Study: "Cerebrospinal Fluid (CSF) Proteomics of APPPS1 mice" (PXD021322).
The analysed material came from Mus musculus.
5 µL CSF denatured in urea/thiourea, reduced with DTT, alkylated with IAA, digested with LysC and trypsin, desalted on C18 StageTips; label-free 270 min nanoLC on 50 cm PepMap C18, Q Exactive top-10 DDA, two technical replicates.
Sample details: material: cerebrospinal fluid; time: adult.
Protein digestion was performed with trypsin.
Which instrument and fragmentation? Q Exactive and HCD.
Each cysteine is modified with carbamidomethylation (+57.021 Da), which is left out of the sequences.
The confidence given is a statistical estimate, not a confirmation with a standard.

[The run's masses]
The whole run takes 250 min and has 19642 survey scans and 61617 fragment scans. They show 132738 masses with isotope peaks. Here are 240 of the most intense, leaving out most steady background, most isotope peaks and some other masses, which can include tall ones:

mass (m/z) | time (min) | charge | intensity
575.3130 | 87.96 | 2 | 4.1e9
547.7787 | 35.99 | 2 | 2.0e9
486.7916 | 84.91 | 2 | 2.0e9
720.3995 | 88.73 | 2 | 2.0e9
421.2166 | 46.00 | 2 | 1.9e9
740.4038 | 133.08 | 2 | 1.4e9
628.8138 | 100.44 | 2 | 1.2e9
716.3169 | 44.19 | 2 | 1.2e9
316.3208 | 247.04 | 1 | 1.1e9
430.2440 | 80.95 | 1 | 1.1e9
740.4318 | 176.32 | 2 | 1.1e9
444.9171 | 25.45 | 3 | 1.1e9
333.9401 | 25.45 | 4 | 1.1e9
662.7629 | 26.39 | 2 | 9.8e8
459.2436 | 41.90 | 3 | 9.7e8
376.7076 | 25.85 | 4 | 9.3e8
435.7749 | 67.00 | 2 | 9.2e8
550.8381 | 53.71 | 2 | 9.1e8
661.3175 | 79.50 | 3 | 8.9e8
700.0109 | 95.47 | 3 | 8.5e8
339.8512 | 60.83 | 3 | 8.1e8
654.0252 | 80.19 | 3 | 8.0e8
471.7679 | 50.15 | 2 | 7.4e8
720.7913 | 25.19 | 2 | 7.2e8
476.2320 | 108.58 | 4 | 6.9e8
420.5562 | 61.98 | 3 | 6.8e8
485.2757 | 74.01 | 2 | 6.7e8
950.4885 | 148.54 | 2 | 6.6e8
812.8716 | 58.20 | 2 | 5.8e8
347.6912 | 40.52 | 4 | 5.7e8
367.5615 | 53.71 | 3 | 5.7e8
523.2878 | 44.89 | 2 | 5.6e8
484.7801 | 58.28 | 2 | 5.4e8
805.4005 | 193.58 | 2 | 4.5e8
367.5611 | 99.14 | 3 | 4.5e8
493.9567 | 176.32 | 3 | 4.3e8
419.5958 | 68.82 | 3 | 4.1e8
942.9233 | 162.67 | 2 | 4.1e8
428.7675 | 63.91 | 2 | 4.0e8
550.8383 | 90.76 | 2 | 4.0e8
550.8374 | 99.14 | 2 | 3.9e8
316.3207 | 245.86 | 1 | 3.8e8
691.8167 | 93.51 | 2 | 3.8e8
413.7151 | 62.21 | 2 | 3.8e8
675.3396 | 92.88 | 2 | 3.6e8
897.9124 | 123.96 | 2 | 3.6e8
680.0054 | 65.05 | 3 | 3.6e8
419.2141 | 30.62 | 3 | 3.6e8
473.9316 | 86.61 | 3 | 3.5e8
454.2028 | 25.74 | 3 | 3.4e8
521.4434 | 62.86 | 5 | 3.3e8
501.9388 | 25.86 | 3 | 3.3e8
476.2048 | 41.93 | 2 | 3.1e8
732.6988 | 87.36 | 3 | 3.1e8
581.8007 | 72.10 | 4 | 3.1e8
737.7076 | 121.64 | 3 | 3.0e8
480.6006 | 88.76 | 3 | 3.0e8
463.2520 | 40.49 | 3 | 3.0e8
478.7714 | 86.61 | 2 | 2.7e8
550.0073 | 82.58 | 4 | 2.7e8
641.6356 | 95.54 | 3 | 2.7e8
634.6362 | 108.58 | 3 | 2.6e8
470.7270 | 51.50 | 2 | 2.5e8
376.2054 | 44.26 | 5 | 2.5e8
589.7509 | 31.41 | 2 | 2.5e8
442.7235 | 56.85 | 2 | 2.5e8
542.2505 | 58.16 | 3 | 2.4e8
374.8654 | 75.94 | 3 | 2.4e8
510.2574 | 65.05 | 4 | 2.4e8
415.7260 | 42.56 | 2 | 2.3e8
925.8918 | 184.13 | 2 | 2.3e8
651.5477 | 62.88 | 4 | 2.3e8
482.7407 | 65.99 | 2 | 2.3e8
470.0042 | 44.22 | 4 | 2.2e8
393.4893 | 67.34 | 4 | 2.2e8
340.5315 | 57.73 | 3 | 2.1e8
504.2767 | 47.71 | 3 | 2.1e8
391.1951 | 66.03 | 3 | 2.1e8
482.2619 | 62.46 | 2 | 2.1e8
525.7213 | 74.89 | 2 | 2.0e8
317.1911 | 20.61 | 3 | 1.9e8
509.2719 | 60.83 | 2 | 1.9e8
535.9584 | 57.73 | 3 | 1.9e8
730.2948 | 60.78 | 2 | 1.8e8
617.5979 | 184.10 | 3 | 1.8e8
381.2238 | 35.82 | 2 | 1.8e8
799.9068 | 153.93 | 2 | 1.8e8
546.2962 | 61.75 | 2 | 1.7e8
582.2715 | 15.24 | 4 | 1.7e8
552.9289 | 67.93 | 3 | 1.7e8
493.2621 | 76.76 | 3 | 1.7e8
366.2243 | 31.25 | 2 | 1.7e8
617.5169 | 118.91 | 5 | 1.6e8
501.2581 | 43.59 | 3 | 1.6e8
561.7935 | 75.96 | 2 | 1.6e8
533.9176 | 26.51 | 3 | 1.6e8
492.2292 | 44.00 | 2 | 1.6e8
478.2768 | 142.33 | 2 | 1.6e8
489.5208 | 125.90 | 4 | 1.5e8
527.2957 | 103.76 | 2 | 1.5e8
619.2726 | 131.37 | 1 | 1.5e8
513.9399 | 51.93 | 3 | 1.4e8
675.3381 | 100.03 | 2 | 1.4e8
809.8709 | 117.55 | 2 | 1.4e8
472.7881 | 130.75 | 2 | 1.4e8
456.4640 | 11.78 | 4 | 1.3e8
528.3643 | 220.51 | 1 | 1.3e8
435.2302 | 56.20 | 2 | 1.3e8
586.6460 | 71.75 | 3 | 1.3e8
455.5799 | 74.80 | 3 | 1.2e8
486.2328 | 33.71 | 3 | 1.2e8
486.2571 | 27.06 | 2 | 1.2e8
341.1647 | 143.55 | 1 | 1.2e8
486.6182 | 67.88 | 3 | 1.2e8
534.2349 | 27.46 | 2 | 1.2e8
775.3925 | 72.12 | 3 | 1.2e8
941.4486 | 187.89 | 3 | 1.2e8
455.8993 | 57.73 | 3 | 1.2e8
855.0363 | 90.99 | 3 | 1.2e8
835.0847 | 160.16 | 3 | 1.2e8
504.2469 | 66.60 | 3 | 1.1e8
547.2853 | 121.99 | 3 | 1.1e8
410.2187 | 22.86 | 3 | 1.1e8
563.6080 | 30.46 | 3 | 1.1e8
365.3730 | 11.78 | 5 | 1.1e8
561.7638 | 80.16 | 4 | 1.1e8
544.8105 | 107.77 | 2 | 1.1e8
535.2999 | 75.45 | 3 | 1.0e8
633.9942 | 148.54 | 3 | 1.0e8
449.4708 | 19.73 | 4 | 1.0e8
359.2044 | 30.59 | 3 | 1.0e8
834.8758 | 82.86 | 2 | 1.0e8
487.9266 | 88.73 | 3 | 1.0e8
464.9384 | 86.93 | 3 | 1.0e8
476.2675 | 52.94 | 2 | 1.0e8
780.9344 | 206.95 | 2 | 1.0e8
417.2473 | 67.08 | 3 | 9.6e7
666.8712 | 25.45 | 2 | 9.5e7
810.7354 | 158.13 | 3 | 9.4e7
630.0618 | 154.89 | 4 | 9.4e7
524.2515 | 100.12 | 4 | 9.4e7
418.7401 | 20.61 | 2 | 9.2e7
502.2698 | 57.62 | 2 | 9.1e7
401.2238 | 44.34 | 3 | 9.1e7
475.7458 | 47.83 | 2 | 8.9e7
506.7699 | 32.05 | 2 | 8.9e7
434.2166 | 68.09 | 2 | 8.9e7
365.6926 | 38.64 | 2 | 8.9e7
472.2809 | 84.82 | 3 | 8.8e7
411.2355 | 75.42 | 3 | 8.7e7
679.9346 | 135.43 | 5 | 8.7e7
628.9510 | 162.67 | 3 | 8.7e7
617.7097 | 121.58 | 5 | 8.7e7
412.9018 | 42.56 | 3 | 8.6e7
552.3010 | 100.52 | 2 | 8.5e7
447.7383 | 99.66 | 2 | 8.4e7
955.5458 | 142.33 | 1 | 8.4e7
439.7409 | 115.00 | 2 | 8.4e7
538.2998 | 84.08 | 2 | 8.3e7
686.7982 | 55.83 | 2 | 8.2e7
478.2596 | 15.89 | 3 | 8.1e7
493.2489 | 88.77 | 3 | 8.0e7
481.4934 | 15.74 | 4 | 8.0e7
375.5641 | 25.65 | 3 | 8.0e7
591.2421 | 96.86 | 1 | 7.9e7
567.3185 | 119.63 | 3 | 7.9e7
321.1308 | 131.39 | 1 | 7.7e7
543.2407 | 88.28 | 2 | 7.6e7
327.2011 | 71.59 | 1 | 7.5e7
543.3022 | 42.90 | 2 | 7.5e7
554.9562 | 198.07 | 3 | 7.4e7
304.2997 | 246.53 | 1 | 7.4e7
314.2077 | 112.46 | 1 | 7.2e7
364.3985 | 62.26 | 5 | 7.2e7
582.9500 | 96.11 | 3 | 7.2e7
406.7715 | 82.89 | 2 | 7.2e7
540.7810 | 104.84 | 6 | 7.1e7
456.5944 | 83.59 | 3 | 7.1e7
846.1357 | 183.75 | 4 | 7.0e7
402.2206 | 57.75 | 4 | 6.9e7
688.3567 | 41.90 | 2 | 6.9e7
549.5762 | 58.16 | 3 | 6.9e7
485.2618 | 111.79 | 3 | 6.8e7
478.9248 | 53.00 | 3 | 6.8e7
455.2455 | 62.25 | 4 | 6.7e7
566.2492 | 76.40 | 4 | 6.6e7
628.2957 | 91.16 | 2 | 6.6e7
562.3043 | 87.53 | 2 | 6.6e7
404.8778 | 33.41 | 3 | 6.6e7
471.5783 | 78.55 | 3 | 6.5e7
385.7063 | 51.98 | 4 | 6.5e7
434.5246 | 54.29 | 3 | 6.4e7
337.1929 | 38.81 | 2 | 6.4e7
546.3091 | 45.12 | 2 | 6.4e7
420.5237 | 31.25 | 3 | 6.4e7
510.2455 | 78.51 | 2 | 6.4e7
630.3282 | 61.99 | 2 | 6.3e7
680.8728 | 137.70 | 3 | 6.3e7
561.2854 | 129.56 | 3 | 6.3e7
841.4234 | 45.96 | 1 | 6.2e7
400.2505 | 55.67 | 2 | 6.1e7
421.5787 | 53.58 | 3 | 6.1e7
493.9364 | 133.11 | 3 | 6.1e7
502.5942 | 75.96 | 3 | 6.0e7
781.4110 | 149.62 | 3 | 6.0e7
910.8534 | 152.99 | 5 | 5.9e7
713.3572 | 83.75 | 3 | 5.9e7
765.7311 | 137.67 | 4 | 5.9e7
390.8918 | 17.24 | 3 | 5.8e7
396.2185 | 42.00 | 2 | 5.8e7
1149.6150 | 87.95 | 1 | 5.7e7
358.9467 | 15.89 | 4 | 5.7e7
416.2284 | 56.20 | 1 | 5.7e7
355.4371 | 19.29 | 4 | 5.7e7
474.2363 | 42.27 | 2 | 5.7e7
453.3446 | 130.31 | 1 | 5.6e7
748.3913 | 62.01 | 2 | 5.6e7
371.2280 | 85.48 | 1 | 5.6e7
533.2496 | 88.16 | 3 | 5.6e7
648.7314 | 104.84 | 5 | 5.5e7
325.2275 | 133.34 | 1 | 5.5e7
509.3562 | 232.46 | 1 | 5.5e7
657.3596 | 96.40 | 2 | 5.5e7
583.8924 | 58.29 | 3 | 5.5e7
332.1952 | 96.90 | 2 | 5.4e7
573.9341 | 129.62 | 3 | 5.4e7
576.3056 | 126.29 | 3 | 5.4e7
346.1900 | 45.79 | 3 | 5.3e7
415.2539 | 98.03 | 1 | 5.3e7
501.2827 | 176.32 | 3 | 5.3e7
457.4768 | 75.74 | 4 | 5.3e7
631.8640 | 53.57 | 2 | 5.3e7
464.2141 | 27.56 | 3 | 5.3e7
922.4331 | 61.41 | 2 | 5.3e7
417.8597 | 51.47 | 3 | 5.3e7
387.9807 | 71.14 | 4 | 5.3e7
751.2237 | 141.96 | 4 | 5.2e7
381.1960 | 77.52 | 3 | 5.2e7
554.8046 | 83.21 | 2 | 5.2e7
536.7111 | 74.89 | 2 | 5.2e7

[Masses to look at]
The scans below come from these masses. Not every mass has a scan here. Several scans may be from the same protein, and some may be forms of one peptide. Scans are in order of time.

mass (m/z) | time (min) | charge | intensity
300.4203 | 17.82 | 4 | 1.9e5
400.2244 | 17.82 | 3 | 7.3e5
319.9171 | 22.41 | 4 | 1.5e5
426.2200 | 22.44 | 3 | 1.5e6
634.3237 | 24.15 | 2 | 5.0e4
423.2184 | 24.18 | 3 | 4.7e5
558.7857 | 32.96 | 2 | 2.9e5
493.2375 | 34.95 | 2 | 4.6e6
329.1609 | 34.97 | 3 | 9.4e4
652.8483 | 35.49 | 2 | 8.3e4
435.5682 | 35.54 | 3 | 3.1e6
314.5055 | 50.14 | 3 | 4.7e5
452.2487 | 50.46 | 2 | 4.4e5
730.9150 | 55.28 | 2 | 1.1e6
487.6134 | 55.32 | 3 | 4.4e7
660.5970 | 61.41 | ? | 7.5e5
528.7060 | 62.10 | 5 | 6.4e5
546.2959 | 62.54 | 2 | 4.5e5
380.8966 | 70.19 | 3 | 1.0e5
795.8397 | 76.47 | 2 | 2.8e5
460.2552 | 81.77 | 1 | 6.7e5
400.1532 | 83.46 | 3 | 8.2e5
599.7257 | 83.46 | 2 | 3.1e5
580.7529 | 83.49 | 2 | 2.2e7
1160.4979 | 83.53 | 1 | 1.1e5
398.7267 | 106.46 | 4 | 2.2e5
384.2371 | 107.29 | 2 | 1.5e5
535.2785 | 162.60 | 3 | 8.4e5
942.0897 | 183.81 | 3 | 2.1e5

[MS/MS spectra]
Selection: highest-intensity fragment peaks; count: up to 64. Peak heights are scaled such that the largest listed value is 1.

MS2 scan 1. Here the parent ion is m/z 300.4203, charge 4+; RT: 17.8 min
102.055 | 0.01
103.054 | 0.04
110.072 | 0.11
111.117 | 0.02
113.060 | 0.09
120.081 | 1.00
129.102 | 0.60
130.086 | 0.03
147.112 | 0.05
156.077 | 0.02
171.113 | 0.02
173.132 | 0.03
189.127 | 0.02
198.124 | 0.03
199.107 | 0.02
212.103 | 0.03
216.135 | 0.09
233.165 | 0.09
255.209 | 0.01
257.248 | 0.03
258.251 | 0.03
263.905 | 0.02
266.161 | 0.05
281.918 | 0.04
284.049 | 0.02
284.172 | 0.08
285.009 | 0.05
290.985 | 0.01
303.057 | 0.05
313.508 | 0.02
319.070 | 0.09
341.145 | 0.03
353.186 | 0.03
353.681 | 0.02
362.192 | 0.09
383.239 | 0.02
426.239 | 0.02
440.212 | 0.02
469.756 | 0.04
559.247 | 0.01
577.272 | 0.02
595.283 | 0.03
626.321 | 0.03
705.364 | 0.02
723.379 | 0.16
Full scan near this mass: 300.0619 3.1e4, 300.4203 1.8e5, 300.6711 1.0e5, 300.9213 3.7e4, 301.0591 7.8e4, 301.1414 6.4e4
Call: FISKPNEVHK
Reliability: 0.99
Protein: Immunoglobulin heavy constant mu (Ighm, P01872)
Peak assignments:
102.06 Imm-E
110.07 Imm-H
120.08 Imm-F
129.10 y1-18
130.09 y1-17
147.11 y1
198.12 internal SK-18
212.10 internal PN
216.14 internal SK
233.17 a2
266.16 y2-18
284.17 y2
313.51 y8^3
341.15 internal PNE
353.19 y6-18^2
353.68 y6-17^2
362.19 y6^2
383.24 y3
426.24 y7^2
440.21 internal PNEV
469.76 y8^2
577.27 internal PNEVH
626.32 y5
705.36 y6-18
723.38 y6

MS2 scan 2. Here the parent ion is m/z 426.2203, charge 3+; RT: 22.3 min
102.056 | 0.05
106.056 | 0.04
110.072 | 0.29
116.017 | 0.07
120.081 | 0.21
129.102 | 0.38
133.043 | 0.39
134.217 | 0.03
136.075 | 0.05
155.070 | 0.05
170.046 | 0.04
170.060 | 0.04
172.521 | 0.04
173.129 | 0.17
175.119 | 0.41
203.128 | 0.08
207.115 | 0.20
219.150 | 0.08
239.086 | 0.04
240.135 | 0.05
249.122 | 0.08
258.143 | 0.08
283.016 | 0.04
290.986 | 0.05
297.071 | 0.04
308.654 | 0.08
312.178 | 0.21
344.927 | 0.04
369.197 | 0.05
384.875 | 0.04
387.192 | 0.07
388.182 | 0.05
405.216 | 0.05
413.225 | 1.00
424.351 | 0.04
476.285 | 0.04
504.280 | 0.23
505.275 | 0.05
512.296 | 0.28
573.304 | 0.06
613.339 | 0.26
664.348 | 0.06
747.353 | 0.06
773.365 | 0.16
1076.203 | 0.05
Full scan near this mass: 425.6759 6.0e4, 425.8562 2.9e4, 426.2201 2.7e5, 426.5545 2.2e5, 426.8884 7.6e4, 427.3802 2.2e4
Call: KEFVCTVTHR
Reliability: 0.99
Protein: Immunoglobulin heavy constant mu (Ighm, P01872)
Peak assignments:
102.06 Imm-E
110.07 Imm-H
120.08 Imm-F
133.04 Imm-C(cam)
175.12 y1
207.12 y3^2
240.14 b2-18
258.14 b2
312.18 y2
387.19 y6^2
388.18 b3-17
405.22 b3
413.23 y3
476.29 a4
504.28 b4
512.30 y4
613.34 y5
747.35 b6-18
773.37 y6

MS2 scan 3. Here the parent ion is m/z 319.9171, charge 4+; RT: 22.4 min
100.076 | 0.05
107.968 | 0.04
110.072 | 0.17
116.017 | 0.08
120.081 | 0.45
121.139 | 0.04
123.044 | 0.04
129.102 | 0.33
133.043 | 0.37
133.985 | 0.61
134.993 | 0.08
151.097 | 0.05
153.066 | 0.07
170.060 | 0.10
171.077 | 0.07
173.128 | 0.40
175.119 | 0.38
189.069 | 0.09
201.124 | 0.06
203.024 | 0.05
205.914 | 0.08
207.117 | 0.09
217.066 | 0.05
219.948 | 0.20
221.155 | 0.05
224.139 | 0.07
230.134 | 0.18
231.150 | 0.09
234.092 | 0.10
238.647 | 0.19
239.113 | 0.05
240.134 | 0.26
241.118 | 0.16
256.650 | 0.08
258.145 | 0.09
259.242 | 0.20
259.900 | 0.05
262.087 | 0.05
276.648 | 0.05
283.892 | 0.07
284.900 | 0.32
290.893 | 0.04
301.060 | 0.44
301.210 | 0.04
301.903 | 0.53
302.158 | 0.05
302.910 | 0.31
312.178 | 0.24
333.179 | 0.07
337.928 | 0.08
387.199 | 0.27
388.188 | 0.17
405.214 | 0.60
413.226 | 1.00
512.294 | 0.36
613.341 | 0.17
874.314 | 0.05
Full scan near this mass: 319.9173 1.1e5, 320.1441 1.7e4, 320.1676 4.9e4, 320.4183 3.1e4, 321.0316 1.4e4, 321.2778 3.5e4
The same neutral mass as scan 2, at another charge and at about the same time. Recurring here: scan 2's b2, b3, y1, y2, y3, y3^2, y4 and y5.
Call: KEFVCTVTHR
Reliability: 0.99
Protein: Immunoglobulin heavy constant mu (Ighm, P01872)
Peak assignments:
110.07 Imm-H
120.08 Imm-F
133.04 Imm-C(cam)
173.13 internal TV-28
175.12 y1
201.12 internal TV
207.12 y3^2
234.09 internal CT-28
239.11 internal TH
240.13 b2-18
241.12 b2-17
256.65 y4^2
258.15 b2
262.09 internal CT
312.18 y2
387.20 b3-18
388.19 b3-17
405.21 b3
413.23 y3
512.29 y4
613.34 y5

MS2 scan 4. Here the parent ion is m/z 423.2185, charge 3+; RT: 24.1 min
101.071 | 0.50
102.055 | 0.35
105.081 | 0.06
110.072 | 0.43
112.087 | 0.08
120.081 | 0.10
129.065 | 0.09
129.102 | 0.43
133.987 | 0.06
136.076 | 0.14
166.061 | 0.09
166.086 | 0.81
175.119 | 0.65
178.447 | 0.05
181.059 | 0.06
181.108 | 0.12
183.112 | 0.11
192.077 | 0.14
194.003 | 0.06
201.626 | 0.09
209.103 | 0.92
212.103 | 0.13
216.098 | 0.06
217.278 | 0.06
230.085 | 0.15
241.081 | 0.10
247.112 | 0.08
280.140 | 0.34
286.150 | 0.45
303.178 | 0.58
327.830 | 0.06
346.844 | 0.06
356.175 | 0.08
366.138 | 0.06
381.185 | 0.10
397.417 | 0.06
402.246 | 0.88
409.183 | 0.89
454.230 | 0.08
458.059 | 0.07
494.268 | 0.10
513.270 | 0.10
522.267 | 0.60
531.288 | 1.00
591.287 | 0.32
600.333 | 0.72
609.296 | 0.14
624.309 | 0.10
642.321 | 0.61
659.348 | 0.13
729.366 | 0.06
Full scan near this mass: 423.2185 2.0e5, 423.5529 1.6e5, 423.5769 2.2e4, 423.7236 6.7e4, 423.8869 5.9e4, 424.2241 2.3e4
Call: AHAELSQEVQR
Reliability: 0.99
Protein: N-acetylglucosamine-1-phosphotransferase subunit gamma (Gnptg, Q6S5C2)
Peak assignments:
101.07 Imm-Q
102.06 Imm-E
110.07 Imm-H
112.09 Imm-R-17
175.12 y1
181.11 a2
201.63 y3^2
209.10 b2
216.10 internal SQ
280.14 b3
286.15 y2-17
303.18 y2
381.19 a4
402.25 y3
409.18 b4
522.27 b5
531.29 y4
591.29 b6-18
609.30 b6
642.32 y5-17
659.35 y5

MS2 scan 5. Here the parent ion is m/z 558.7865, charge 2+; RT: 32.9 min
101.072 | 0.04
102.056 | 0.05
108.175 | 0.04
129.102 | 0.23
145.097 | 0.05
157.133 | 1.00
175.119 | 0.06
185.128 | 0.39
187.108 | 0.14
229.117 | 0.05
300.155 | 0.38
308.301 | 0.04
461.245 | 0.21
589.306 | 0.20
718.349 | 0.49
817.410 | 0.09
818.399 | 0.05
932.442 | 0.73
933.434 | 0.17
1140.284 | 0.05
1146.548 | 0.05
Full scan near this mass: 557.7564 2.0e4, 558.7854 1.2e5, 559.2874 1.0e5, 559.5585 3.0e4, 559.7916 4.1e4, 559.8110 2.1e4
Call: AIDVEQGQTR
Reliability: 0.99
Protein: Fumarylacetoacetase (Fah, P35505)
Peak assignments:
101.07 Imm-Q
102.06 Imm-E
157.13 a2
175.12 y1
185.13 b2
229.12 internal ID
300.16 b3
461.25 y4
589.31 y5
718.35 y6
817.41 y7
932.44 y8

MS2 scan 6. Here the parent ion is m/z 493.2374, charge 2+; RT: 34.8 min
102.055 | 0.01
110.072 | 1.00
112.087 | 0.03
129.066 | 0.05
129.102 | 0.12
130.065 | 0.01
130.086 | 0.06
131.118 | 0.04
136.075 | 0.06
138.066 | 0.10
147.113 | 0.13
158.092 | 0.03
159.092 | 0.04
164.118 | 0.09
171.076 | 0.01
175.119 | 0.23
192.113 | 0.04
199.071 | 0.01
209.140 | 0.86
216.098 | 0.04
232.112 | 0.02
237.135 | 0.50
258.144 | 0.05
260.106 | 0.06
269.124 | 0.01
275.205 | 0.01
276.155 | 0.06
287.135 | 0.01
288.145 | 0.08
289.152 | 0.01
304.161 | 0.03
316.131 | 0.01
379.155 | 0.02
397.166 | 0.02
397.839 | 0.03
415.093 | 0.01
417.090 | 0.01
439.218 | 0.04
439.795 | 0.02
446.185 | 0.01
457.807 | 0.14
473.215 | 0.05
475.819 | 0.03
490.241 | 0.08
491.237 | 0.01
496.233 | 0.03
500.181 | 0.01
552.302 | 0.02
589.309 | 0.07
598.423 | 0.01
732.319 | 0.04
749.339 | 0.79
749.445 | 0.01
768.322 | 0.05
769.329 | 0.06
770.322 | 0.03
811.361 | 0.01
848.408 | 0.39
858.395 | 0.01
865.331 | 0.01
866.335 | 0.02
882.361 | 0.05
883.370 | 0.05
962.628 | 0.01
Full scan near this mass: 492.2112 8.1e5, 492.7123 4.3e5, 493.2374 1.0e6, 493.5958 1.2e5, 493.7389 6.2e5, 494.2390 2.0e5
Call: HVCVWER
Reliability: 0.99
Protein: PILR alpha-associated neural protein (Pianp, Q6P1B3)
Peak assignments:
102.06 Imm-E
110.07 Imm-H
112.09 Imm-R-17
158.09 y1-17
159.09 Imm-W
175.12 y1
209.14 a2
232.11 internal VC-28
237.14 b2
260.11 internal VC
287.14 y2-17
304.16 y2
316.13 internal WE
379.16 b3-18
397.17 b3
446.19 internal CVW
473.22 y3-17
490.24 y3
496.23 b4
589.31 y4
732.32 y5-17
749.34 y5
811.36 b6
848.41 y6

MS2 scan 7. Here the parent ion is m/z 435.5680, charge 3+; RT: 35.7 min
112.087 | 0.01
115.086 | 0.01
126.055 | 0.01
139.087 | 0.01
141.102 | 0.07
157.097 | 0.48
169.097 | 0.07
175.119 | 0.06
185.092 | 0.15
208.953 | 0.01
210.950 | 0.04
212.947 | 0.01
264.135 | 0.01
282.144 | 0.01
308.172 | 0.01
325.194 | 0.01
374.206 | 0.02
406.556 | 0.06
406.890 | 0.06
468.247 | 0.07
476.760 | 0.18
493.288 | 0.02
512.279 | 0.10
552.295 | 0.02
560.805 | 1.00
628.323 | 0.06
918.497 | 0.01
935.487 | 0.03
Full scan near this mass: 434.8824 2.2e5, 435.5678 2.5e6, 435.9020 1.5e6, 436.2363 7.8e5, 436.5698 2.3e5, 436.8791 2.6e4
Call: SPPAPARPPCVR
Reliability: 0.90
Protein: PILR alpha-associated neural protein (Pianp, Q6P1B3)
Peak assignments:
112.09 Imm-R-17
141.10 internal PA-28
157.10 a2
169.10 internal PA
175.12 y1
185.09 b2
264.14 b3-18
282.14 b3
374.21 y10^3
406.56 y11^3
406.89 y11^3 isotope
468.25 y8-17^2
476.76 y8^2
493.29 internal PAPAR
512.28 y9^2
552.30 y10-17^2
560.81 y10^2
628.32 y5
935.49 y8-17

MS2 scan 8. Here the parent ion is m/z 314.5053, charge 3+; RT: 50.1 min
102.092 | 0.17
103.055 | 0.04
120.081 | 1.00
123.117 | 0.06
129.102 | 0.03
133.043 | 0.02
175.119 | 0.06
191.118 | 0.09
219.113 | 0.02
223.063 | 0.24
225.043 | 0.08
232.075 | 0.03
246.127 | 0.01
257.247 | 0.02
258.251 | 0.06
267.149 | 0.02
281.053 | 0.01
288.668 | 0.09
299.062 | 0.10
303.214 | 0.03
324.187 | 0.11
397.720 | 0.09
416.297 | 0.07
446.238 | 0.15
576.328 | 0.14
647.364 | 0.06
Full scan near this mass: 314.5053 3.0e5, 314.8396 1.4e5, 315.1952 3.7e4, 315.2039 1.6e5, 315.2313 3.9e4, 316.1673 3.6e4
Call: FFACIKR
Reliability: 0.99
Protein: Metalloproteinase inhibitor 2 (Timp2, P25785)
Peak assignments:
120.08 Imm-F
133.04 Imm-C(cam)
175.12 y1
191.12 internal FA-28
219.11 internal FA
232.08 internal AC
267.15 a2
288.67 y4^2
303.21 y2
324.19 y5^2
397.72 y6^2
416.30 y3
576.33 y4
647.36 y5

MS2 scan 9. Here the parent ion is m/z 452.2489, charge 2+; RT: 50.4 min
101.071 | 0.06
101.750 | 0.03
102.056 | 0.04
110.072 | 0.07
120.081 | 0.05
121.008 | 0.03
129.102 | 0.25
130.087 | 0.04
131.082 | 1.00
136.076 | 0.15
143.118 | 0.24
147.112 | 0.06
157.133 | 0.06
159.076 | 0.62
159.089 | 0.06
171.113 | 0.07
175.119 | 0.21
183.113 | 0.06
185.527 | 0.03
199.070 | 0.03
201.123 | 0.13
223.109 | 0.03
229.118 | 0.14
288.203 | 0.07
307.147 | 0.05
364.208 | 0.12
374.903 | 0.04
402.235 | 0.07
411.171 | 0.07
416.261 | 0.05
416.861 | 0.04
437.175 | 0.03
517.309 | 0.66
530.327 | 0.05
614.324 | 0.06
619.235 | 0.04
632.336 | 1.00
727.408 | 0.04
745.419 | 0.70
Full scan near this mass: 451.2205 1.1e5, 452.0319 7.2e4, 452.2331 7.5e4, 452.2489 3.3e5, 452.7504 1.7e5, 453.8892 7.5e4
Call: SALDTQLR
Reliability: 0.99
Protein: Solute carrier family 38 member 10 (Slc38a10, Q5I012)
Peak assignments:
101.07 Imm-Q
131.08 a2
159.08 b2
175.12 y1
201.12 internal LD-28
229.12 internal LD
288.20 y2
364.21 y6-18^2
416.26 y3
517.31 y4
614.32 y5-18
632.34 y5
727.41 y6-18
745.42 y6

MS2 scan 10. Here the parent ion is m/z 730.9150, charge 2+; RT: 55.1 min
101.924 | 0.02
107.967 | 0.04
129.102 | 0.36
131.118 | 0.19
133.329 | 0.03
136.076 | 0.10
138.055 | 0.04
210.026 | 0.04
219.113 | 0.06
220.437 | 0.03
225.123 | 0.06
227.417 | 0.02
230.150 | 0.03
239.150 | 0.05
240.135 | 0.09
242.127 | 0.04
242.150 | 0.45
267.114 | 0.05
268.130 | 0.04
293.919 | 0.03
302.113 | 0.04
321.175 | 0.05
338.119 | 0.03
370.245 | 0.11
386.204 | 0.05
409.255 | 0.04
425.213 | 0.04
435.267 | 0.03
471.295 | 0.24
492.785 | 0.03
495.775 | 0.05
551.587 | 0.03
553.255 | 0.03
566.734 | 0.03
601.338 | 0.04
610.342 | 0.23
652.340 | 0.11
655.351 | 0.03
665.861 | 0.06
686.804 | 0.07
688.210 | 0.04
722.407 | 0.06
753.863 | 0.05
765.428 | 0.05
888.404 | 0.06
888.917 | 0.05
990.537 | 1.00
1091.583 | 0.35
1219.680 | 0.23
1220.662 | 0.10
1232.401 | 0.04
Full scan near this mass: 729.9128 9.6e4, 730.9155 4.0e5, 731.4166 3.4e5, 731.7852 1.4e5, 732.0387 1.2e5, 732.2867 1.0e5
Call: IQKTPQIQVYSR
Reliability: 0.99
Protein: Beta-2-microglobulin (B2m, P01887)
Peak assignments:
136.08 Imm-Y
225.12 b2-17
230.15 internal KT
242.15 b2
370.25 b3
425.21 y3
471.30 b4
495.78 y8^2
601.34 y10-18^2
610.34 y10^2
652.34 y5
665.86 y11-17^2
722.41 precursor-17^2
765.43 y6
990.54 y8
1091.58 y9
1219.68 y10

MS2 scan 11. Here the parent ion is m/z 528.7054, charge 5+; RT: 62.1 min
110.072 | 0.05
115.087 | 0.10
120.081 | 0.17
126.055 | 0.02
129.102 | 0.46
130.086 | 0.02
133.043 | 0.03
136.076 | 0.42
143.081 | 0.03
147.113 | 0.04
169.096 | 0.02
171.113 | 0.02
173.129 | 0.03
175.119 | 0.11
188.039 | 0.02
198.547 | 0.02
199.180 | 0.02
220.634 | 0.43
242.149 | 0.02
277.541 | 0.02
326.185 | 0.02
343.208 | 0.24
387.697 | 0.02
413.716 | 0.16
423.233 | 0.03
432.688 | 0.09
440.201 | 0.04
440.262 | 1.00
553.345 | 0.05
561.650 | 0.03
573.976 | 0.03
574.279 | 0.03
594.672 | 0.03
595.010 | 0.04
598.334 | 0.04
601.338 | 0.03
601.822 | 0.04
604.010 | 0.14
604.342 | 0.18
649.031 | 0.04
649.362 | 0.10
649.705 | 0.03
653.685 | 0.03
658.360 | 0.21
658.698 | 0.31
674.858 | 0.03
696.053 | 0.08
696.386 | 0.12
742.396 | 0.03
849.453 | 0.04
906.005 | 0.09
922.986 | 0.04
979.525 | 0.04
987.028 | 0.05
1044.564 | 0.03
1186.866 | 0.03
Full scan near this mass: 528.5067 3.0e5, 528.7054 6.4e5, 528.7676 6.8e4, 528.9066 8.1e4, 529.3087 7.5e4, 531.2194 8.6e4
Call: KFISKPNEVHKHPPAVYLLPPAR at M+1
Reliability: 0.60
Also possible: KFISKPN[Deamidated]EVHKHPPAVYLLPPAR - 0.30
Either deamidation, or the instrument picked a heavier isotope.
Protein: Immunoglobulin heavy constant mu (Ighm, P01872)
Peak assignments, taking the likeliest candidate:
110.07 Imm-H
120.08 Imm-F
136.08 Imm-Y
169.10 internal PA
171.11 internal AV
175.12 y1
220.63 y4^2
326.19 y3-17
343.21 y3
423.23 y4-17
440.26 y4
553.35 y5
604.01 b16^3
604.34 b16^3 isotope
658.36 b17^3
658.70 b17^3 isotope
696.05 b18^3
696.39 b18^3 isotope

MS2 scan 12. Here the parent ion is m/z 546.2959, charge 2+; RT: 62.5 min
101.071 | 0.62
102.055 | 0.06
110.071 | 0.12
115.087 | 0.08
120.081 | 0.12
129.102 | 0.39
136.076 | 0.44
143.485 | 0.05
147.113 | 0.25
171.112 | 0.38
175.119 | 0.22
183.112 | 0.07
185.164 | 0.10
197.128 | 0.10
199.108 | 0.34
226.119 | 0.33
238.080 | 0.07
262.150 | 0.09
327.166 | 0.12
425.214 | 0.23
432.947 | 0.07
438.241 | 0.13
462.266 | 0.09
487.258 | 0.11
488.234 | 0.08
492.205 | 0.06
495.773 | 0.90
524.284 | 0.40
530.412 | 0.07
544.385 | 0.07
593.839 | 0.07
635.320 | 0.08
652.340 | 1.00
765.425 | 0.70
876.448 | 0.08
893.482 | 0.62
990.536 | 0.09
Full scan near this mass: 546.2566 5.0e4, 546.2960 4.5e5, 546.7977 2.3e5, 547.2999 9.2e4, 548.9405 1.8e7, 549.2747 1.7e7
Against scan 10, the neutral mass is about 369.24 Da lighter. Shared peaks include that scan's y3, y5, y6, y8 and y8^2.
Call: TPQIQVYSR
Reliability: 0.99
Protein: Beta-2-microglobulin (B2m, P01887)
Peak assignments:
101.07 Imm-Q
136.08 Imm-Y
171.11 a2
175.12 y1
199.11 b2
226.12 internal PQ
262.15 y2
327.17 b3
425.21 y3
438.24 y7-18^2
487.26 y8-17^2
495.77 y8^2
524.28 y4
635.32 y5-17
652.34 y5
765.43 y6
893.48 y7
990.54 y8

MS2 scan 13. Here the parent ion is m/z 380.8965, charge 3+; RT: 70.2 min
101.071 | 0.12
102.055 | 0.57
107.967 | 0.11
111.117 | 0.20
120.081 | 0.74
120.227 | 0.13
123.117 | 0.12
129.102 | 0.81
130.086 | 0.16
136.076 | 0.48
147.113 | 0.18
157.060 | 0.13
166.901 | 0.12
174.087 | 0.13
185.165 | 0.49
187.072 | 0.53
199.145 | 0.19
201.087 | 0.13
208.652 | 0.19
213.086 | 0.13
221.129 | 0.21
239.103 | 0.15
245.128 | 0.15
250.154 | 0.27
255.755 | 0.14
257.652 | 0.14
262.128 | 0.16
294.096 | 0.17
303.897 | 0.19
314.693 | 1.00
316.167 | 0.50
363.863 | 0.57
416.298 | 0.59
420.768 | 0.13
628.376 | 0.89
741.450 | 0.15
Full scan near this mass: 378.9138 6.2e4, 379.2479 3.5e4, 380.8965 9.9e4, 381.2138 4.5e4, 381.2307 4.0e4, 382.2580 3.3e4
Call: NSVVIPDLRK
Reliability: 0.99
Protein: Roundabout homolog 1 (Robo1, O89026)
Peak assignments:
129.10 y1-18
130.09 y1-17
147.11 y1
174.09 a2
208.65 y3^2
257.65 y4-17^2
314.69 y5^2
416.30 y3
420.77 y7^2
628.38 y5
741.45 y6

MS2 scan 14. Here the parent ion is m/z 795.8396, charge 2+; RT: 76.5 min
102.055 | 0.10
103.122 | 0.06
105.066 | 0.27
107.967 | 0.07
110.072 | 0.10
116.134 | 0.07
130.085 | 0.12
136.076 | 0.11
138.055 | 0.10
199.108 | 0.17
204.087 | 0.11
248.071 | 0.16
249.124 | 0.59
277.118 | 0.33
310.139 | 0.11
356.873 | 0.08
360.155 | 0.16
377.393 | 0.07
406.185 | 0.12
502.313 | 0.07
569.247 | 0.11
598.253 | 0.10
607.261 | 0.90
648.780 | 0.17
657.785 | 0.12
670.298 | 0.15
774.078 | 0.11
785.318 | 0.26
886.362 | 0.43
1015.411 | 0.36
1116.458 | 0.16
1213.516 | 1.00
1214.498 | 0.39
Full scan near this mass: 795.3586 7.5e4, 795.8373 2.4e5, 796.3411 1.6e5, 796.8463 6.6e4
Call: EFTPTETDTYACR
Reliability: 0.99
Protein: Beta-2-microglobulin (B2m, P01887)
Peak assignments:
102.06 a1
136.08 Imm-Y
199.11 internal TP
249.12 a2
277.12 b2
360.16 b3-18
406.19 y3
569.25 y4
598.25 y10-18^2
607.26 y10^2
648.78 y11-18^2
657.79 y11^2
670.30 y5
785.32 y6
886.36 y7
1015.41 y8
1116.46 y9
1213.52 y10

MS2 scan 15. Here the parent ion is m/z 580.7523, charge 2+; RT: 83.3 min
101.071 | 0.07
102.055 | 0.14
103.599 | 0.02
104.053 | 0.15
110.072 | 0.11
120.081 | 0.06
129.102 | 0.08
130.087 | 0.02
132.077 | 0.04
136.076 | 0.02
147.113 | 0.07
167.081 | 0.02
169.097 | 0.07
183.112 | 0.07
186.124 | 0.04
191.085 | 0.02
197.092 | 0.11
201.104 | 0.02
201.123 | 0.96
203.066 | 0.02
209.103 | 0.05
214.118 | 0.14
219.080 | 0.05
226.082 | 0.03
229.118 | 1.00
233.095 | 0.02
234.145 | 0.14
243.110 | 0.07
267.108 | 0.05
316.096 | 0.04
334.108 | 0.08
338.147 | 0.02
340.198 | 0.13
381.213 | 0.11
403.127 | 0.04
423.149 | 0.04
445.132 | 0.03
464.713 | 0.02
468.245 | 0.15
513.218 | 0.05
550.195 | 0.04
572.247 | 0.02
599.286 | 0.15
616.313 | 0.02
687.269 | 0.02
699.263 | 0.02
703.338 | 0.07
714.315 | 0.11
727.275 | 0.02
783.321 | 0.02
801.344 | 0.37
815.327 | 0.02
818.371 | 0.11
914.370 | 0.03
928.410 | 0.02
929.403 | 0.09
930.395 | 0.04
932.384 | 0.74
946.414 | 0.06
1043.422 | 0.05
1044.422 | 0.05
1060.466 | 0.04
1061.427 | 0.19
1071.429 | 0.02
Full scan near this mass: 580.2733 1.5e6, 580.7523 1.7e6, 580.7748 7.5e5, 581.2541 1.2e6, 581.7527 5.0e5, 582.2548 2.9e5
Call: VEMSDMSFSK
Reliability: 0.99
Protein: Beta-2-microglobulin (B2m, P01887)
Peak assignments:
102.06 Imm-E
104.05 Imm-M
120.08 Imm-F
129.10 y1-18
130.09 y1-17
147.11 y1
191.09 internal MS-28
201.12 a2
203.07 internal SD
219.08 internal MS
229.12 b2
234.15 y2
316.10 internal MSD-18
334.11 internal MSD
381.21 y3
468.25 y4
599.29 y5
714.32 y6
801.34 y7
914.37 y8-18
932.38 y8
1043.42 y9-18
1044.42 y9-18 isotope
1061.43 y9

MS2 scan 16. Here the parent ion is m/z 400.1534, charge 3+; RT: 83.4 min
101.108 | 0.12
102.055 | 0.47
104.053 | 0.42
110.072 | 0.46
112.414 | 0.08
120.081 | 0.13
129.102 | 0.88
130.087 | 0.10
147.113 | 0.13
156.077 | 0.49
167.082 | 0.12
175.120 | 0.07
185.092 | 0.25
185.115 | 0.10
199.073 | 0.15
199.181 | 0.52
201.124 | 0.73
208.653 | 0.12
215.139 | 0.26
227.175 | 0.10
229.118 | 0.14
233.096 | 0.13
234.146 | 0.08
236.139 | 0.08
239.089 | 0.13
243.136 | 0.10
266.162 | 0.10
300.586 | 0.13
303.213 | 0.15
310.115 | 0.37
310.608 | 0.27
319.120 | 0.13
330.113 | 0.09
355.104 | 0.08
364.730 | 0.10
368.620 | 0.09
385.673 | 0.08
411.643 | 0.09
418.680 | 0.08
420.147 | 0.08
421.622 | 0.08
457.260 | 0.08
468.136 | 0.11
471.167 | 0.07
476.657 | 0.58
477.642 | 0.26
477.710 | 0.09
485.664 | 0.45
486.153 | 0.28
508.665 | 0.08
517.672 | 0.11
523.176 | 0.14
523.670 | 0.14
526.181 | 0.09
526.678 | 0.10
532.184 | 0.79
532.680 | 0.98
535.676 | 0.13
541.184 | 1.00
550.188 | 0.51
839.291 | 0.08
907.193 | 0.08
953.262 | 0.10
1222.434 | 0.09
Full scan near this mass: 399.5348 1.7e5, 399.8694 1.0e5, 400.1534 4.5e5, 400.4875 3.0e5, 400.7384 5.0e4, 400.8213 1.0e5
Compared with scan 15, this peptide measures about 37.95 Da heavier. The peaks in common include scan 15's b2, y1 and y2. Moved by the same mass: that scan's y7 to 839.29.
Call: VEMSDMSFSK, carrying a calcium ion in place of two protons (+37.947 Da) at an undetermined site
Reliability: 0.90
Protein: Beta-2-microglobulin (B2m, P01887)
Peak assignments:
101.11 Imm-K
102.06 Imm-E
104.05 Imm-M
120.08 Imm-F
129.10 y1-18
130.09 y1-17
147.11 y1
201.12 a2
229.12 b2
234.15 y2
411.64 y7-17^2
420.15 y7^2
476.66 y8-18^2
485.66 y8^2
541.18 y9-18^2
550.19 y9^2
839.29 y7

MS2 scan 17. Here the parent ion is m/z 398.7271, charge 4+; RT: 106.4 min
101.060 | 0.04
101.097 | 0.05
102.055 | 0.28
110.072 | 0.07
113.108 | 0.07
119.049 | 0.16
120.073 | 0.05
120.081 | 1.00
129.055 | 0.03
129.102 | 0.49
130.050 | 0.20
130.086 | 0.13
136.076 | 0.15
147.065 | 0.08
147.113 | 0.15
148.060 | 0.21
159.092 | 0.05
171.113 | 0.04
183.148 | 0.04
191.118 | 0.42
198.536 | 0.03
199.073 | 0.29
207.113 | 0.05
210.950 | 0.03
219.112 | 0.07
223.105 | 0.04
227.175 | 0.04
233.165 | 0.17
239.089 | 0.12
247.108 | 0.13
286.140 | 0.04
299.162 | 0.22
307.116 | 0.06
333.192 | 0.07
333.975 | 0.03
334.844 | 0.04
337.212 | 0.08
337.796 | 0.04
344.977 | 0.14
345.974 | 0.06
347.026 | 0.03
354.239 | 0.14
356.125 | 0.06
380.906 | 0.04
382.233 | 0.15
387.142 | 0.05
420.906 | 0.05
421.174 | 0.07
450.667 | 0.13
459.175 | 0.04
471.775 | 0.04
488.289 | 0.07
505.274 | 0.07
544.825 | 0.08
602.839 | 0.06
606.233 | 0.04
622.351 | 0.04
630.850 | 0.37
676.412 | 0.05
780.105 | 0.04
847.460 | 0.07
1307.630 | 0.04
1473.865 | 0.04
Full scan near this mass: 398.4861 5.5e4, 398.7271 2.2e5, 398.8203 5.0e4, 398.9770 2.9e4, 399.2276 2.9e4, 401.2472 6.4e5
Call: AFIGDIKDKVTAWK
Reliability: 0.99
Protein: Inter-alpha-trypsin inhibitor heavy chain H1 (Itih1, Q61702)
Peak assignments:
120.08 Imm-F
129.10 y1-18
130.09 y1-17
147.11 y1
159.09 Imm-W
191.12 a2
219.11 b2
286.14 internal IGD
333.19 y2
420.91 y11^3
488.29 y8^2
505.27 y4
544.83 y9^2
630.85 y11^2
847.46 y7

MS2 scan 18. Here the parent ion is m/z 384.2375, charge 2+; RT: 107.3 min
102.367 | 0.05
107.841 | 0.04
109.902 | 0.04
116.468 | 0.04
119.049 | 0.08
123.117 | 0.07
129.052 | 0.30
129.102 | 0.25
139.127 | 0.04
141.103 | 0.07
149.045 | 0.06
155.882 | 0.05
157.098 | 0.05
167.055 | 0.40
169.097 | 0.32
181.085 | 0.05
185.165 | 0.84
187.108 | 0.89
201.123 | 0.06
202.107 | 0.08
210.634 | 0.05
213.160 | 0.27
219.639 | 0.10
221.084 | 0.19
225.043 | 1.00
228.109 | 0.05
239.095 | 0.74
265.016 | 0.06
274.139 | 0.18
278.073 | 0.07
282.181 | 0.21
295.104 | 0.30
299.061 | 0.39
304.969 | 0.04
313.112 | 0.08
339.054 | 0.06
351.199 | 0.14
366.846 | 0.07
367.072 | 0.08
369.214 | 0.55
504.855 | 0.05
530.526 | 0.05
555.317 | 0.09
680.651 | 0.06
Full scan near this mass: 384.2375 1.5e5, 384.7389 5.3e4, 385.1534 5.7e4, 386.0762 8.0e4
Call: VLPALSPA
Reliability: 0.35
Also possible: none of these - 0.65
Protein: Fumarylacetoacetase (Fah, P35505), if the peptide is right
Peak assignments:
169.10 y2-18
185.17 a2
187.11 y2
213.16 b2
274.14 y3
282.18 internal LPA
369.21 y4-18
555.32 y6

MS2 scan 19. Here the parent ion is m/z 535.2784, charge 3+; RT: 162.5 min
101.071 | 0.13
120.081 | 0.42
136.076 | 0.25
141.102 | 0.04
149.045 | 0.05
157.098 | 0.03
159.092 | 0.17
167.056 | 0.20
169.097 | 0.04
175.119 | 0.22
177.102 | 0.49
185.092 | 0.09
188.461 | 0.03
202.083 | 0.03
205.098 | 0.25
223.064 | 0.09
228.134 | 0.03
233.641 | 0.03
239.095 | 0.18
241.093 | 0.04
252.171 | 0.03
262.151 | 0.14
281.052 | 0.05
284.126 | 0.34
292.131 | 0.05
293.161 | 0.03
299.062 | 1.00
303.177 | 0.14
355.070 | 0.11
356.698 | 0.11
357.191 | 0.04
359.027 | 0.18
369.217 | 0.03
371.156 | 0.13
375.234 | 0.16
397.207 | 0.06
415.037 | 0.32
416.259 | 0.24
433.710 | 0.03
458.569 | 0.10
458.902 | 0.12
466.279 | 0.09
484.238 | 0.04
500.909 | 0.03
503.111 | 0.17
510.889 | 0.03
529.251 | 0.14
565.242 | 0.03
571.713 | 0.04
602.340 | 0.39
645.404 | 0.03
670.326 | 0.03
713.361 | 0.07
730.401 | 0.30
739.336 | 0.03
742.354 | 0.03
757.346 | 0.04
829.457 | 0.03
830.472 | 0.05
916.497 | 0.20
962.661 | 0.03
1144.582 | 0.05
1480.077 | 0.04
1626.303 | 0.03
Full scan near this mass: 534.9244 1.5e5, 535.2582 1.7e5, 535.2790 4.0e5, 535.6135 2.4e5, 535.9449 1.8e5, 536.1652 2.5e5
Call: GFSPADISVQWLQR
Reliability: 0.99
Protein: Immunoglobulin heavy constant mu (Ighm, P01872)
Peak assignments:
101.07 Imm-Q
120.08 Imm-F
159.09 Imm-W
175.12 y1
177.10 a2
205.10 b2
284.13 internal PAD
292.13 b3
293.16 y4-17^2
303.18 y2
357.19 y5-17^2
371.16 internal SPAD
397.21 internal PADI
416.26 y3
484.24 internal PADIS
602.34 y4
670.33 b7-18
713.36 y5-17
730.40 y5
757.35 b8-18
829.46 y6
916.50 y7

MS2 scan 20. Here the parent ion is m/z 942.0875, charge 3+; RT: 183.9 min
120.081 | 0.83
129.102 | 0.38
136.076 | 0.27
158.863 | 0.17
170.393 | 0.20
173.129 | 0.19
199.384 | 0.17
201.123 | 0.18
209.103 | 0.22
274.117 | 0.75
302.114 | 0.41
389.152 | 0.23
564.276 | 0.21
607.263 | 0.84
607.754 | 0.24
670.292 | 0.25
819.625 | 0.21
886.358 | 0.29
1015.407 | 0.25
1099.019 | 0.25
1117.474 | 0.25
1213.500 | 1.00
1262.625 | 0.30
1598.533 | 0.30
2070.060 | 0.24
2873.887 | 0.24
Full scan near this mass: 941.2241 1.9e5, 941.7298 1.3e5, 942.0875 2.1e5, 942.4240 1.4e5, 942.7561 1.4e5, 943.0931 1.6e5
Against scan 14, the neutral mass is about 1233.58 Da heavier. Recurring here: that scan's y5, y7, y8, y10 and y10^2.
Call: DWSFYILAHTEFTPTETDTYACR
Reliability: 0.90
Protein: Beta-2-microglobulin (B2m, P01887)
Peak assignments:
120.08 Imm-F
136.08 Imm-Y
209.10 internal AH
274.12 a2
302.11 b2
389.15 b3
607.26 y10^2
670.29 y5
886.36 y7
1015.41 y8
1213.50 y10

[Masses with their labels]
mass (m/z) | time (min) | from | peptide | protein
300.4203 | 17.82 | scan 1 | FISKPNEVHK | Ighm
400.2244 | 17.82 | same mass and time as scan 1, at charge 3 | FISKPNEVHK | Ighm
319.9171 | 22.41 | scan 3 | KEFVCTVTHR | Ighm
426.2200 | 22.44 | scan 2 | KEFVCTVTHR | Ighm
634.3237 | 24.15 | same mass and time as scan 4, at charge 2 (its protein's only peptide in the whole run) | AHAELSQEVQR | Gnptg (rests on one peptide)
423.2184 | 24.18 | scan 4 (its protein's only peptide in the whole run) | AHAELSQEVQR | Gnptg (rests on one peptide)
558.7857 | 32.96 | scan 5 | AIDVEQGQTR | Fah
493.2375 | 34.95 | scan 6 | HVCVWER | Pianp
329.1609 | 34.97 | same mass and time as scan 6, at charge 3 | HVCVWER | Pianp
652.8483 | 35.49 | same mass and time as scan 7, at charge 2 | SPPAPARPPCVR | Pianp
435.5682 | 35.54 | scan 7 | SPPAPARPPCVR | Pianp
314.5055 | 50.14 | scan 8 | FFACIKR | Timp2
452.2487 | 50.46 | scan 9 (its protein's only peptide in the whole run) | SALDTQLR | Slc38a10 (rests on one peptide)
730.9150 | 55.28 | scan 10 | IQKTPQIQVYSR | B2m
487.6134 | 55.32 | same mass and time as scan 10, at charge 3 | IQKTPQIQVYSR | B2m
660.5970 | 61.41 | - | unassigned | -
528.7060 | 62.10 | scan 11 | KFISKPNEVHKHPPAVYLLPPAR at M+1 (uncertain) | Ighm
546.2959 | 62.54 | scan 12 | TPQIQVYSR | B2m
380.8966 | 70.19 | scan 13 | NSVVIPDLRK | Robo1
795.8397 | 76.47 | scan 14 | EFTPTETDTYACR | B2m
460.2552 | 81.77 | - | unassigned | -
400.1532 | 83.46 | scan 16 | VEMSDMSFSK plus a calcium ion in place of two protons (+37.947 Da), site not determined | B2m
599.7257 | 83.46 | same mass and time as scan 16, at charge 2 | VEMSDMSFSK with a calcium ion in place of two protons (+37.947 Da); the site is not settled | B2m
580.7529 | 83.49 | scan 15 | VEMSDMSFSK | B2m
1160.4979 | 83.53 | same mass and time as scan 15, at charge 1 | VEMSDMSFSK | B2m
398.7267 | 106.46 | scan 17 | AFIGDIKDKVTAWK | Itih1
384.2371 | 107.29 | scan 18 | VLPALSPA (only a guess) | Fah, if the peptide is right
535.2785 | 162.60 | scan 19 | GFSPADISVQWLQR | Ighm
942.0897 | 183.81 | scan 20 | DWSFYILAHTEFTPTETDTYACR | B2m

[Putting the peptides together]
- Scans 1, 2, 3, 11 and 19: 4 peptides of Immunoglobulin heavy constant mu (Ighm, P01872). These scans cover residues 300-309, 317-339 and 356-369 of its 454 residues.
- Scans 6 and 7: 2 peptides of PILR alpha-associated neural protein (Pianp, Q6P1B3). These scans cover residues 32-43 and 51-57 of its 278 residues.
- Scans 10, 12, 14, 15, 16 and 20: 5 peptides of Beta-2-microglobulin (B2m, P01887). These scans cover residues 21-32 and 69-101 of its 119 residues.